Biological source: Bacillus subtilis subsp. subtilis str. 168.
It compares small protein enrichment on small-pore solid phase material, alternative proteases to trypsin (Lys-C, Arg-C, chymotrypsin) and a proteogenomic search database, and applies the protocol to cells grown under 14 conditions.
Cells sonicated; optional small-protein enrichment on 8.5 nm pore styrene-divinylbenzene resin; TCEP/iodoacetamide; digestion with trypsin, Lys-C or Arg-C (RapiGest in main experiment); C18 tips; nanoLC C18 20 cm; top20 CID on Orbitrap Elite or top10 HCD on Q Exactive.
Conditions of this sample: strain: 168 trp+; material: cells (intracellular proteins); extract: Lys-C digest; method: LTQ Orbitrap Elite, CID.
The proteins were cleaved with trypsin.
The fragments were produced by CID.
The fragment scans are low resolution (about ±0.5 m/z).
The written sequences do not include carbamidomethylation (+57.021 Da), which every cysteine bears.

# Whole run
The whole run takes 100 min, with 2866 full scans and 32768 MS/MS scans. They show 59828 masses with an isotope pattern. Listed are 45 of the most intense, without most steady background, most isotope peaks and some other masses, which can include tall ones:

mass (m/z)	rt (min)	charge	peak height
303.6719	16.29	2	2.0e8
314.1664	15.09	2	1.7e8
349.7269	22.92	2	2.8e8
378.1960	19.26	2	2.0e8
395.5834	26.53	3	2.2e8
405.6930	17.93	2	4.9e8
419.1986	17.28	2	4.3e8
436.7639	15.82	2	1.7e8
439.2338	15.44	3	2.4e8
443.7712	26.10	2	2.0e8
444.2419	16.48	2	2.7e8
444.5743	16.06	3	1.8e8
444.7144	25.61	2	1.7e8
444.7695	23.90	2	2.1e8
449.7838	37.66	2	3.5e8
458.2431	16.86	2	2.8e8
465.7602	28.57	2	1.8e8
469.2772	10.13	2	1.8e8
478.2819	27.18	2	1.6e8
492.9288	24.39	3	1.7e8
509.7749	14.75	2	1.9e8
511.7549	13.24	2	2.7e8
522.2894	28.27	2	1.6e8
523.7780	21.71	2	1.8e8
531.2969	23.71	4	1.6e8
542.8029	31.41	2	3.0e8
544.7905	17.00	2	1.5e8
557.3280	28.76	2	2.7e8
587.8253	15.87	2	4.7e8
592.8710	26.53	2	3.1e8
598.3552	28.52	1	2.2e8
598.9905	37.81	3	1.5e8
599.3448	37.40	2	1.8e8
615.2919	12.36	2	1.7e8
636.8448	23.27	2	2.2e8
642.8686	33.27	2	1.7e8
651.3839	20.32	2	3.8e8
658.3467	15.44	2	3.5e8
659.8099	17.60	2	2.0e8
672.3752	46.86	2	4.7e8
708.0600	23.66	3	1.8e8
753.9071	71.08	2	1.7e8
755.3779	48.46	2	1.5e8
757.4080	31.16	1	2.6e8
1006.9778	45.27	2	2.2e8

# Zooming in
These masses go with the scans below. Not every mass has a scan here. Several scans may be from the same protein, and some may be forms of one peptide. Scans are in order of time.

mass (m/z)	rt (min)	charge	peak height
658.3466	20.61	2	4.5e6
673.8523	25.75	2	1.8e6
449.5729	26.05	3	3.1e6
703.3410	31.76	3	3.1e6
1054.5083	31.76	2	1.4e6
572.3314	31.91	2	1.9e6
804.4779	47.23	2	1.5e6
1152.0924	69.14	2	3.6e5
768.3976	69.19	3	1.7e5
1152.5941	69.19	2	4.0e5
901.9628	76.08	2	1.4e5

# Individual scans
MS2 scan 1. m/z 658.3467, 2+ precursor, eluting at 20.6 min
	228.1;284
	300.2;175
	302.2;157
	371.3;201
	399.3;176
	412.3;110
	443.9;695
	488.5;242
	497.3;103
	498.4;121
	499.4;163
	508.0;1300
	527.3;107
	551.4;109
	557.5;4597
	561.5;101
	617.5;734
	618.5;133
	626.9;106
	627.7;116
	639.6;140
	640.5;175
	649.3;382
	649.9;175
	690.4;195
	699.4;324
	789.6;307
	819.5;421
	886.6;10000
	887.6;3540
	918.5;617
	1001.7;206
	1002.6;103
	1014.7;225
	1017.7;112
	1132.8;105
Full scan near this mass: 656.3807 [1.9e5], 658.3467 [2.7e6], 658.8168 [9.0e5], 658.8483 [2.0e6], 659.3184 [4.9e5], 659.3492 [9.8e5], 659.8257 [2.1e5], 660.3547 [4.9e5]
Leading candidate: SDVKPGDELTVR, 0.99
Source protein: RQC P-site tRNA stabilizing factor (rqcP, P37557)
Ions assigned:
	228.1;284 n/a
	300.2;175 n/a
	302.2;157 b3
	371.3;201 n/a
	399.3;176 n/a
	412.3;110 b4-H2O
	443.9;695 y8++
	488.5;242 y4
	497.3;103 n/a
	498.4;121 n/a
	499.4;163 n/a
	508.0;1300 y9++
	527.3;107 n/a
	551.4;109 n/a
	557.5;4597 y10++
	561.5;101 n/a
	617.5;734 y5
	618.5;133 y5 M+1
	626.9;106 n/a
	627.7;116 n/a
	639.6;140 n/a
	640.5;175 n/a
	649.3;382 n/a
	649.9;175 n/a
	690.4;195 n/a
	699.4;324 b7
	789.6;307 y7
	819.5;421 n/a
	886.6;10000 y8
	887.6;3540 y8 M+1
	918.5;617 n/a
	1001.7;206 n/a
	1002.6;103 n/a
	1014.7;225 y9
	1017.7;112 n/a
	1132.8;105 n/a

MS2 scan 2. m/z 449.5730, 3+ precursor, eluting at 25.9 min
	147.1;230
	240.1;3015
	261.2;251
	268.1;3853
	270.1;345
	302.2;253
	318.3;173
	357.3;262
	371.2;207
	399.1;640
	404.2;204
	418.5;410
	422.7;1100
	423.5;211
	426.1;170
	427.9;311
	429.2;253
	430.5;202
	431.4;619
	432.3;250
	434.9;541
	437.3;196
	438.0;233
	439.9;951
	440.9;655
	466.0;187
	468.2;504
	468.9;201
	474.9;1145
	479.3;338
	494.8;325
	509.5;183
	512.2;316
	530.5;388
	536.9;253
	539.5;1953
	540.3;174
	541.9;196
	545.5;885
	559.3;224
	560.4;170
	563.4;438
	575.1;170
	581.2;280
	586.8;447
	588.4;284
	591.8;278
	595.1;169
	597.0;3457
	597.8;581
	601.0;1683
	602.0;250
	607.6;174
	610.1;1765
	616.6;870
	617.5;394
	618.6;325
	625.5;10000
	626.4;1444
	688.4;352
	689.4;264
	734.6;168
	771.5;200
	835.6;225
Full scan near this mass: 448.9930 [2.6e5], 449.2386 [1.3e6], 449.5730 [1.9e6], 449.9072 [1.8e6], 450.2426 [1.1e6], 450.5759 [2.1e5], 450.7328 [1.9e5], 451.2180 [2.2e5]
Leading candidate: PGDELTVRFGQK, 0.99
Source protein: RQC P-site tRNA stabilizing factor (rqcP, P37557)
Ions assigned:
	147.1;230 y1
	240.1;3015 y4++
	261.2;251 n/a
	268.1;3853 n/a
	270.1;345 b3
	302.2;253 n/a
	318.3;173 n/a
	357.3;262 n/a
	371.2;207 n/a
	399.1;640 b4
	404.2;204 n/a
	418.5;410 n/a
	422.7;1100 n/a
	423.5;211 n/a
	426.1;170 n/a
	427.9;311 n/a
	429.2;253 n/a
	430.5;202 n/a
	431.4;619 n/a
	432.3;250 n/a
	434.9;541 b8++
	437.3;196 n/a
	438.0;233 n/a
	439.9;951 n/a
	440.9;655 n/a
	466.0;187 n/a
	468.2;504 n/a
	468.9;201 n/a
	474.9;1145 y8++
	479.3;338 y4
	494.8;325 n/a
	509.5;183 n/a
	512.2;316 b5
	530.5;388 n/a
	536.9;253 b10++
	539.5;1953 y9++
	540.3;174 n/a
	541.9;196 n/a
	545.5;885 n/a
	559.3;224 n/a
	560.4;170 n/a
	563.4;438 n/a
	575.1;170 n/a
	581.2;280 n/a
	586.8;447 n/a
	588.4;284 n/a
	591.8;278 n/a
	595.1;169 n/a
	597.0;3457 y10++
	597.8;581 n/a
	601.0;1683 b11++
	602.0;250 n/a
	607.6;174 n/a
	610.1;1765 n/a
	616.6;870 y11-H2O++
	617.5;394 n/a
	618.6;325 n/a
	625.5;10000 y11++
	626.4;1444 n/a
	688.4;352 n/a
	689.4;264 n/a
	734.6;168 n/a
	771.5;200 n/a
	835.6;225 n/a

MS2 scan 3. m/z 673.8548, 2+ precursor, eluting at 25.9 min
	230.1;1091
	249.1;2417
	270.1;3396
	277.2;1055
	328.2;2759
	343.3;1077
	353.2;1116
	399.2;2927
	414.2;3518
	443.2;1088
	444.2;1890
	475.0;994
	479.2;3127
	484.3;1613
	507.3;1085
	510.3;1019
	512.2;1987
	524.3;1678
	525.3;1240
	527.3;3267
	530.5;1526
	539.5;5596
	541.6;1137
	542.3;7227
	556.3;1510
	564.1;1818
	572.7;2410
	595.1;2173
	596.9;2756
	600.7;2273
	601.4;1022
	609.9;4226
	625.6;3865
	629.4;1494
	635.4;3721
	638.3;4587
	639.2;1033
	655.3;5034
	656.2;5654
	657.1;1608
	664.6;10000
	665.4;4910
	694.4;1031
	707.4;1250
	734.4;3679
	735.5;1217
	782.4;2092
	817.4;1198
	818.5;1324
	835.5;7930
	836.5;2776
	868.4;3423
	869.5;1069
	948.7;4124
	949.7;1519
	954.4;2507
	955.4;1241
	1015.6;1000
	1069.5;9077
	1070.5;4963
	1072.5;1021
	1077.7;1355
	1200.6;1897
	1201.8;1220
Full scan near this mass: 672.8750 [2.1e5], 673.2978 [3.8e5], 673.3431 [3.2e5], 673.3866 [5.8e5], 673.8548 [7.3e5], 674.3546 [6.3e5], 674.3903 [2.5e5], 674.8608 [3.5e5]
The same neutral mass as scan 2, at another charge and at about the same time. Shared peaks include that scan's b3, b4, b5, y4, y8++, y9++, y10++ and y11++.
Leading candidate: PGDELTVRFGQK, 0.99
Source protein: RQC P-site tRNA stabilizing factor (rqcP, P37557)
Ions assigned:
	230.1;1091 n/a
	249.1;2417 n/a
	270.1;3396 b3
	277.2;1055 n/a
	328.2;2759 n/a
	343.3;1077 n/a
	353.2;1116 n/a
	399.2;2927 b4
	414.2;3518 n/a
	443.2;1088 n/a
	444.2;1890 n/a
	475.0;994 y8++
	479.2;3127 y4
	484.3;1613 a5
	507.3;1085 n/a
	510.3;1019 n/a
	512.2;1987 b5
	524.3;1678 n/a
	525.3;1240 n/a
	527.3;3267 n/a
	530.5;1526 n/a
	539.5;5596 y9++
	541.6;1137 n/a
	542.3;7227 n/a
	556.3;1510 n/a
	564.1;1818 n/a
	572.7;2410 n/a
	595.1;2173 n/a
	596.9;2756 y10++
	600.7;2273 n/a
	601.4;1022 n/a
	609.9;4226 n/a
	625.6;3865 y11++
	629.4;1494 n/a
	635.4;3721 y5
	638.3;4587 n/a
	639.2;1033 n/a
	655.3;5034 n/a
	656.2;5654 n/a
	657.1;1608 n/a
	664.6;10000 precursor-H2O++
	665.4;4910 n/a
	694.4;1031 b7-H2O
	707.4;1250 n/a
	734.4;3679 y6
	735.5;1217 y6 M+1
	782.4;2092 n/a
	817.4;1198 n/a
	818.5;1324 y7-NH3
	835.5;7930 y7
	836.5;2776 y7 M+1
	868.4;3423 b8
	869.5;1069 b8 M+1
	948.7;4124 y8
	949.7;1519 y8 M+1
	954.4;2507 n/a
	955.4;1241 n/a
	1015.6;1000 b9
	1069.5;9077 n/a
	1070.5;4963 n/a
	1072.5;1021 b10
	1077.7;1355 y9
	1200.6;1897 b11
	1201.8;1220 b11 M+1

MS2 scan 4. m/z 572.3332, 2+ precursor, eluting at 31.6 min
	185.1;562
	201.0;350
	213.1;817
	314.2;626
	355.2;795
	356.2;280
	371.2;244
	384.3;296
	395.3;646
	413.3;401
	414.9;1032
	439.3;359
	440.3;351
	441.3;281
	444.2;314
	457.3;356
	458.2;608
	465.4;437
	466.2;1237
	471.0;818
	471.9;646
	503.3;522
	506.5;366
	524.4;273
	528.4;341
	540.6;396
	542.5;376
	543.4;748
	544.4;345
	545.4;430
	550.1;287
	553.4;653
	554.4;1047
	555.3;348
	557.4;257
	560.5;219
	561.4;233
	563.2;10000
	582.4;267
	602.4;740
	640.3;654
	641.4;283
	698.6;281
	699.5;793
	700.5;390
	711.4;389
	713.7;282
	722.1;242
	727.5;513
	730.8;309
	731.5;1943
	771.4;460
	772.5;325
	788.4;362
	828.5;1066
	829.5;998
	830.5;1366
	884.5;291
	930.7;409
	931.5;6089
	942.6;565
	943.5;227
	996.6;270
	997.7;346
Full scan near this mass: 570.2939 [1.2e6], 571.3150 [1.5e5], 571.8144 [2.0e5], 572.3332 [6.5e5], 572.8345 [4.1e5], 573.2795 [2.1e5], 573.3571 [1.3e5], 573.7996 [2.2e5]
Leading candidate: LVTVQ(deam)VNELK, 0.99
Source protein: RQC P-site tRNA stabilizing factor (rqcP, P37557)
Ions assigned:
	185.1;562 n/a
	201.0;350 n/a
	213.1;817 b2
	314.2;626 b3
	355.2;795 n/a
	356.2;280 n/a
	371.2;244 y3-H2O
	384.3;296 n/a
	395.3;646 b4-H2O
	413.3;401 b4
	414.9;1032 n/a
	439.3;359 n/a
	440.3;351 n/a
	441.3;281 n/a
	444.2;314 n/a
	457.3;356 n/a
	458.2;608 n/a
	465.4;437 n/a
	466.2;1237 y8++
	471.0;818 n/a
	471.9;646 n/a
	503.3;522 y4
	506.5;366 n/a
	524.4;273 b5-H2O
	528.4;341 n/a
	540.6;396 n/a
	542.5;376 n/a
	543.4;748 n/a
	544.4;345 n/a
	545.4;430 n/a
	550.1;287 n/a
	553.4;653 n/a
	554.4;1047 n/a
	555.3;348 n/a
	557.4;257 n/a
	560.5;219 n/a
	561.4;233 n/a
	563.2;10000 precursor-H2O++
	582.4;267 n/a
	602.4;740 y5
	640.3;654 n/a
	641.4;283 n/a
	698.6;281 n/a
	699.5;793 n/a
	700.5;390 n/a
	711.4;389 n/a
	713.7;282 n/a
	722.1;242 n/a
	727.5;513 a7
	730.8;309 n/a
	731.5;1943 y6
	771.4;460 n/a
	772.5;325 n/a
	788.4;362 n/a
	828.5;1066 n/a
	829.5;998 n/a
	830.5;1366 y7
	884.5;291 b8
	930.7;409 n/a
	931.5;6089 y8
	942.6;565 n/a
	943.5;227 n/a
	996.6;270 n/a
	997.7;346 b9

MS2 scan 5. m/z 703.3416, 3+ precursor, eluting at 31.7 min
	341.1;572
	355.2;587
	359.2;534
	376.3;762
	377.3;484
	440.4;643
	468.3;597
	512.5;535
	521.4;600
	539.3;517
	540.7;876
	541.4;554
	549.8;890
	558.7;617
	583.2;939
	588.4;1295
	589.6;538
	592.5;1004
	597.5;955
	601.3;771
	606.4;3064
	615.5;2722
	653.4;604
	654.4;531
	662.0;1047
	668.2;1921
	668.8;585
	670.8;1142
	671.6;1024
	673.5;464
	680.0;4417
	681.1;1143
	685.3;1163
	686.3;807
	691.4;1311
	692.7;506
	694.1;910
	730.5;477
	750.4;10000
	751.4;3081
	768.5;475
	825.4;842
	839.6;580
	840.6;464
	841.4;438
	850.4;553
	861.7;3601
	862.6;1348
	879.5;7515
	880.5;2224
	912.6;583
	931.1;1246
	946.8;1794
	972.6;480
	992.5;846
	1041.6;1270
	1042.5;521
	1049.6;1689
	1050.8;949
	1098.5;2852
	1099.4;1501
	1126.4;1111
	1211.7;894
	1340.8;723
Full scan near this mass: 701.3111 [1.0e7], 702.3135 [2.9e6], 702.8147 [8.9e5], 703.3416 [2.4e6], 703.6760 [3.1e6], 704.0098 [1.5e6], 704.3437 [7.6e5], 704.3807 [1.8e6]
Leading candidate: ESGIGREGGSEGIEPYLETK, 0.99
Source protein: Succinate-semialdehyde dehydrogenase [NADP(+)] (gabD, P94428)
Ions assigned:
	341.1;572 n/a
	355.2;587 n/a
	359.2;534 n/a
	376.3;762 n/a
	377.3;484 n/a
	440.4;643 y7++
	468.3;597 n/a
	512.5;535 n/a
	521.4;600 b11-H2O++
	539.3;517 n/a
	540.7;876 n/a
	541.4;554 n/a
	549.8;890 b12-H2O++ or y15-H2O+++
	558.7;617 b12++
	583.2;939 b6-NH3
	588.4;1295 n/a
	589.6;538 n/a
	592.5;1004 n/a
	597.5;955 n/a
	601.3;771 n/a
	606.4;3064 b13-H2O++ or y17-H2O+++
	615.5;2722 b13++
	653.4;604 y5
	654.4;531 n/a
	662.0;1047 y12++
	668.2;1921 n/a
	668.8;585 n/a
	670.8;1142 b14-H2O++
	671.6;1024 n/a
	673.5;464 n/a
	680.0;4417 b14++
	681.1;1143 n/a
	685.3;1163 n/a
	686.3;807 n/a
	691.4;1311 n/a
	692.7;506 n/a
	694.1;910 n/a
	730.5;477 n/a
	750.4;10000 y6
	751.4;3081 y6 M+1
	768.5;475 b8-H2O
	825.4;842 b9-H2O
	839.6;580 n/a
	840.6;464 n/a
	841.4;438 n/a
	850.4;553 n/a
	861.7;3601 y16++
	862.6;1348 n/a
	879.5;7515 y7
	880.5;2224 y7 M+1
	912.6;583 n/a
	931.1;1246 b18++
	946.8;1794 y18++
	972.6;480 b19-H2O++
	992.5;846 y8
	1041.6;1270 n/a
	1042.5;521 n/a
	1049.6;1689 y9
	1050.8;949 y9 M+1
	1098.5;2852 b12-H2O
	1099.4;1501 b12-H2O M+1
	1126.4;1111 n/a
	1211.7;894 n/a
	1340.8;723 n/a

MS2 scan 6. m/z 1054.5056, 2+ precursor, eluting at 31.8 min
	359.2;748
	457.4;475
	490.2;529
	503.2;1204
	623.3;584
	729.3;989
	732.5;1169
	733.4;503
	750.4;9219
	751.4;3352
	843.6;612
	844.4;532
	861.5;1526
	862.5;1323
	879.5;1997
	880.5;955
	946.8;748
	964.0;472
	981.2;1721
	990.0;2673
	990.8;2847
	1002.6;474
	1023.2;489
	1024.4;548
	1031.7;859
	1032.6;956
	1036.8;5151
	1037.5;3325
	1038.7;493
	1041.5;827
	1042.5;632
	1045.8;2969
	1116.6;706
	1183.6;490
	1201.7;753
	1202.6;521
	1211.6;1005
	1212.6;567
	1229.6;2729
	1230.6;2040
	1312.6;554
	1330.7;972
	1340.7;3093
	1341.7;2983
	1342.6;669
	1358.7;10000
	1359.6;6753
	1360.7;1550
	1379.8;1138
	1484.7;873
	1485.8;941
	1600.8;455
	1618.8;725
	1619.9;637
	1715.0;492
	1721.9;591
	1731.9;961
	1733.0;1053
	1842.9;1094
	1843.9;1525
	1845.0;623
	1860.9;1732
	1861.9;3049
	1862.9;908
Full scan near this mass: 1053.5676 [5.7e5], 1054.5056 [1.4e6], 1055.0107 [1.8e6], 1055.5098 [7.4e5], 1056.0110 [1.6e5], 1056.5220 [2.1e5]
Same neutral mass as scan 5, in a different charge state and at about the same time. Recurring here: that scan's y6, y7 and y18++.
Leading candidate: ESGIGREGGSEGIEPYLETK, 0.99
Source protein: Succinate-semialdehyde dehydrogenase [NADP(+)] (gabD, P94428)
Ions assigned:
	359.2;748 n/a
	457.4;475 n/a
	490.2;529 y4
	503.2;1204 n/a
	623.3;584 n/a
	729.3;989 b7
	732.5;1169 y6-H2O
	733.4;503 n/a
	750.4;9219 y6
	751.4;3352 y6 M+1
	843.6;612 b9
	844.4;532 n/a
	861.5;1526 y7-H2O or y16++
	862.5;1323 n/a
	879.5;1997 y7
	880.5;955 y7 M+1
	946.8;748 y18++
	964.0;472 n/a
	981.2;1721 y19-H2O++
	990.0;2673 y19++
	990.8;2847 n/a
	1002.6;474 n/a
	1023.2;489 n/a
	1024.4;548 n/a
	1031.7;859 y9-H2O
	1032.6;956 y9-NH3
	1036.8;5151 n/a
	1037.5;3325 n/a
	1038.7;493 n/a
	1041.5;827 b11-H2O
	1042.5;632 n/a
	1045.8;2969 precursor-H2O++
	1116.6;706 b12
	1183.6;490 n/a
	1201.7;753 n/a
	1202.6;521 n/a
	1211.6;1005 b13-H2O
	1212.6;567 n/a
	1229.6;2729 b13
	1230.6;2040 b13 M+1
	1312.6;554 n/a
	1330.7;972 a14
	1340.7;3093 b14-H2O
	1341.7;2983 n/a
	1342.6;669 n/a
	1358.7;10000 b14
	1359.6;6753 b14 M+1
	1360.7;1550 n/a
	1379.8;1138 y13
	1484.7;873 n/a
	1485.8;941 n/a
	1600.8;455 b16-H2O
	1618.8;725 b16
	1619.9;637 b16 M+1
	1715.0;492 b17-NH3
	1721.9;591 y16
	1731.9;961 b17
	1733.0;1053 b17 M+1
	1842.9;1094 b18-H2O
	1843.9;1525 b18-NH3
	1845.0;623 b18-NH3 M+1
	1860.9;1732 b18
	1861.9;3049 n/a
	1862.9;908 n/a

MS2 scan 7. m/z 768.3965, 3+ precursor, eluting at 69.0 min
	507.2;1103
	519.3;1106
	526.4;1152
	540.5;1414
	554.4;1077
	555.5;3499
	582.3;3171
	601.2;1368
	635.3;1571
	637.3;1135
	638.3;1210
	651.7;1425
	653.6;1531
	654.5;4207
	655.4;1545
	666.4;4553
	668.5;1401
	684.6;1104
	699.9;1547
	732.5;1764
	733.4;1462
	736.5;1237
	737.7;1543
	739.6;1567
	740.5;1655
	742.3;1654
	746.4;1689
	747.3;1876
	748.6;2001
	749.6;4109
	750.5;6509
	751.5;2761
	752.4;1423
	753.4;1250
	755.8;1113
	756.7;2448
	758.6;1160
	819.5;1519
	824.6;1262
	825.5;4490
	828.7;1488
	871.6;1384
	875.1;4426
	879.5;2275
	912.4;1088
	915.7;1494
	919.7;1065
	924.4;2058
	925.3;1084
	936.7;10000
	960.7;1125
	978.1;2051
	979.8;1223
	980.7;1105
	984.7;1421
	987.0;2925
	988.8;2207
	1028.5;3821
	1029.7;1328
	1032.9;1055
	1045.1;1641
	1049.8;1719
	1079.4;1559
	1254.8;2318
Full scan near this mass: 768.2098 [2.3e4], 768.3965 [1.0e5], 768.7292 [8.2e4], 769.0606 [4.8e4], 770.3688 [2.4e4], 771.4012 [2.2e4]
Leading candidate: DVLQVVIGDGEEIGNVFTSSPK, 0.99
Source protein: Succinate-semialdehyde dehydrogenase [NADP(+)] (gabD, P94428)
Ions assigned:
	507.2;1103 n/a
	519.3;1106 y5
	526.4;1152 n/a
	540.5;1414 n/a
	554.4;1077 n/a
	555.5;3499 b5
	582.3;3171 n/a
	601.2;1368 n/a
	635.3;1571 n/a
	637.3;1135 n/a
	638.3;1210 n/a
	651.7;1425 n/a
	653.6;1531 n/a
	654.5;4207 b6 or y12++
	655.4;1545 n/a
	666.4;4553 y6
	668.5;1401 n/a
	684.6;1104 b13++
	699.9;1547 n/a
	732.5;1764 n/a
	733.4;1462 n/a
	736.5;1237 n/a
	737.7;1543 n/a
	739.6;1567 n/a
	740.5;1655 y14++
	742.3;1654 n/a
	746.4;1689 n/a
	747.3;1876 n/a
	748.6;2001 n/a
	749.6;4109 b7-H2O
	750.5;6509 b7-NH3
	751.5;2761 b7-NH3 M+1
	752.4;1423 n/a
	753.4;1250 n/a
	755.8;1113 n/a
	756.7;2448 n/a
	758.6;1160 n/a
	819.5;1519 b16++
	824.6;1262 b8
	825.5;4490 y16++
	828.7;1488 n/a
	871.6;1384 n/a
	875.1;4426 y17++
	879.5;2275 y8
	912.4;1088 n/a
	915.7;1494 n/a
	919.7;1065 n/a
	924.4;2058 n/a
	925.3;1084 n/a
	936.7;10000 y9
	960.7;1125 n/a
	978.1;2051 n/a
	979.8;1223 n/a
	980.7;1105 n/a
	984.7;1421 n/a
	987.0;2925 n/a
	988.8;2207 y19++
	1028.5;3821 n/a
	1029.7;1328 n/a
	1032.9;1055 n/a
	1045.1;1641 y20++
	1049.8;1719 y10
	1079.4;1559 b21++
	1254.8;2318 b12

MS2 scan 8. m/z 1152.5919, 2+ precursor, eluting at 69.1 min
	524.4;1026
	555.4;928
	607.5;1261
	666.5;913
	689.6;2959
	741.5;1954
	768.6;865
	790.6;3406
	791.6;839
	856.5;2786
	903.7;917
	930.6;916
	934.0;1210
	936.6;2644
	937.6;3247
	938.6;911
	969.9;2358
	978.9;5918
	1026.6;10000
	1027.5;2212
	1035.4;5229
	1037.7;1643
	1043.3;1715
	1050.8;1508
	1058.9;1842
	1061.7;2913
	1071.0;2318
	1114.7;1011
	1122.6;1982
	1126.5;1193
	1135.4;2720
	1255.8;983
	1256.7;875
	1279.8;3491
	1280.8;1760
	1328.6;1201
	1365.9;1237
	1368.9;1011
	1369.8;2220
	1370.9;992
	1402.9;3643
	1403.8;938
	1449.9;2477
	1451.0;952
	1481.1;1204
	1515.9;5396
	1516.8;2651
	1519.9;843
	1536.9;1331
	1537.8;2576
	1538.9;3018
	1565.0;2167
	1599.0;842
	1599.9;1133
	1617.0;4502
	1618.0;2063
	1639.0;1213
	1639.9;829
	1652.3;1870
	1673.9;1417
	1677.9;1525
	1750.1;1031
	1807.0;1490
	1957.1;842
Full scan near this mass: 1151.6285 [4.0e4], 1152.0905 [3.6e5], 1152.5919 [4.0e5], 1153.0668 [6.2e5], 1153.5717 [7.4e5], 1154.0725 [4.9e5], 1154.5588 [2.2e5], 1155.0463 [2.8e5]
Leading candidate: no peptide assigned

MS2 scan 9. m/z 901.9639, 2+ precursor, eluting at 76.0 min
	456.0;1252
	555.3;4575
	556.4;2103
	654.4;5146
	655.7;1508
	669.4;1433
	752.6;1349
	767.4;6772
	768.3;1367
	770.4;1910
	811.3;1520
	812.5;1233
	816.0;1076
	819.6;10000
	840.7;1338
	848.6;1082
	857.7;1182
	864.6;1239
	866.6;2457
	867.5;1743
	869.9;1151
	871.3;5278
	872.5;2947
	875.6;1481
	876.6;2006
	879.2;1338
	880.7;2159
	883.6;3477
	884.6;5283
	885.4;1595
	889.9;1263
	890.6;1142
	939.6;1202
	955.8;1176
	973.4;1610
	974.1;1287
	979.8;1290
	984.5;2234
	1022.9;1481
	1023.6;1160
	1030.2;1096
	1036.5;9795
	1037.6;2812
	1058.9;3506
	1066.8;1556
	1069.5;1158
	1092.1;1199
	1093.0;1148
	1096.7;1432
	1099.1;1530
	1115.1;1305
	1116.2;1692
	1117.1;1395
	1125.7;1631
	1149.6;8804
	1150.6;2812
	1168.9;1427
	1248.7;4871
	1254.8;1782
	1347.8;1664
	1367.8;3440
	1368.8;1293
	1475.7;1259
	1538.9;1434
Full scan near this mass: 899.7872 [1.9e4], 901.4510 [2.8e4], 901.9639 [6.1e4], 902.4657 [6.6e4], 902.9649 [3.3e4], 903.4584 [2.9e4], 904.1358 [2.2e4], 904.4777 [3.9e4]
Leading candidate: DVLQVVIGDGEEIGNVF, 0.99
Source protein: Succinate-semialdehyde dehydrogenase [NADP(+)] (gabD, P94428)
Ions assigned:
	456.0;1252 n/a
	555.3;4575 b5
	556.4;2103 b5 M+1
	654.4;5146 b6
	655.7;1508 n/a
	669.4;1433 n/a
	752.6;1349 n/a
	767.4;6772 b7
	768.3;1367 b7 M+1
	770.4;1910 n/a
	811.3;1520 n/a
	812.5;1233 n/a
	816.0;1076 n/a
	819.6;10000 n/a
	840.7;1338 n/a
	848.6;1082 n/a
	857.7;1182 n/a
	864.6;1239 y8
	866.6;2457 n/a
	867.5;1743 n/a
	869.9;1151 n/a
	871.3;5278 n/a
	872.5;2947 n/a
	875.6;1481 n/a
	876.6;2006 n/a
	879.2;1338 n/a
	880.7;2159 n/a
	883.6;3477 n/a
	884.6;5283 n/a
	885.4;1595 n/a
	889.9;1263 n/a
	890.6;1142 n/a
	939.6;1202 b9
	955.8;1176 n/a
	973.4;1610 n/a
	974.1;1287 n/a
	979.8;1290 n/a
	984.5;2234 n/a
	1022.9;1481 n/a
	1023.6;1160 n/a
	1030.2;1096 n/a
	1036.5;9795 y10
	1037.6;2812 y10 M+1
	1058.9;3506 n/a
	1066.8;1556 n/a
	1069.5;1158 n/a
	1092.1;1199 n/a
	1093.0;1148 n/a
	1096.7;1432 n/a
	1099.1;1530 n/a
	1115.1;1305 n/a
	1116.2;1692 n/a
	1117.1;1395 n/a
	1125.7;1631 b11
	1149.6;8804 y11
	1150.6;2812 y11 M+1
	1168.9;1427 n/a
	1248.7;4871 y12
	1254.8;1782 b12
	1347.8;1664 y13
	1367.8;3440 b13
	1368.8;1293 b13 M+1
	1475.7;1259 y14
	1538.9;1434 b15

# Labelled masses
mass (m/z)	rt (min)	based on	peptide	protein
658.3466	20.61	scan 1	SDVKPGDELTVR	rqcP
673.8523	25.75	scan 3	PGDELTVRFGQK	rqcP
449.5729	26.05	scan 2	PGDELTVRFGQK	rqcP
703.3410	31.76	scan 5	ESGIGREGGSEGIEPYLETK	gabD
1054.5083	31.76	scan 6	ESGIGREGGSEGIEPYLETK	gabD
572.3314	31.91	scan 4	LVTVQ(deam)VNELK	rqcP
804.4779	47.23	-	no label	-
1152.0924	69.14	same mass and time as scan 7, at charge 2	DVLQVVIGDGEEIGNVFTSSPK	gabD
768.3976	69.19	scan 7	DVLQVVIGDGEEIGNVFTSSPK	gabD
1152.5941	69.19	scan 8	no label	-
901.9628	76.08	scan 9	DVLQVVIGDGEEIGNVF	gabD

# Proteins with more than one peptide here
- Scans 1, 2, 3 and 4: 3 peptides of RQC P-site tRNA stabilizing factor (rqcP, P37557). These scans cover residues 39-64 of its 86 residues.
- Scans 5, 6, 7 and 9: 3 peptides of Succinate-semialdehyde dehydrogenase [NADP(+)] (gabD, P94428). These scans cover residues 181-202 and 437-456 of its 462 residues.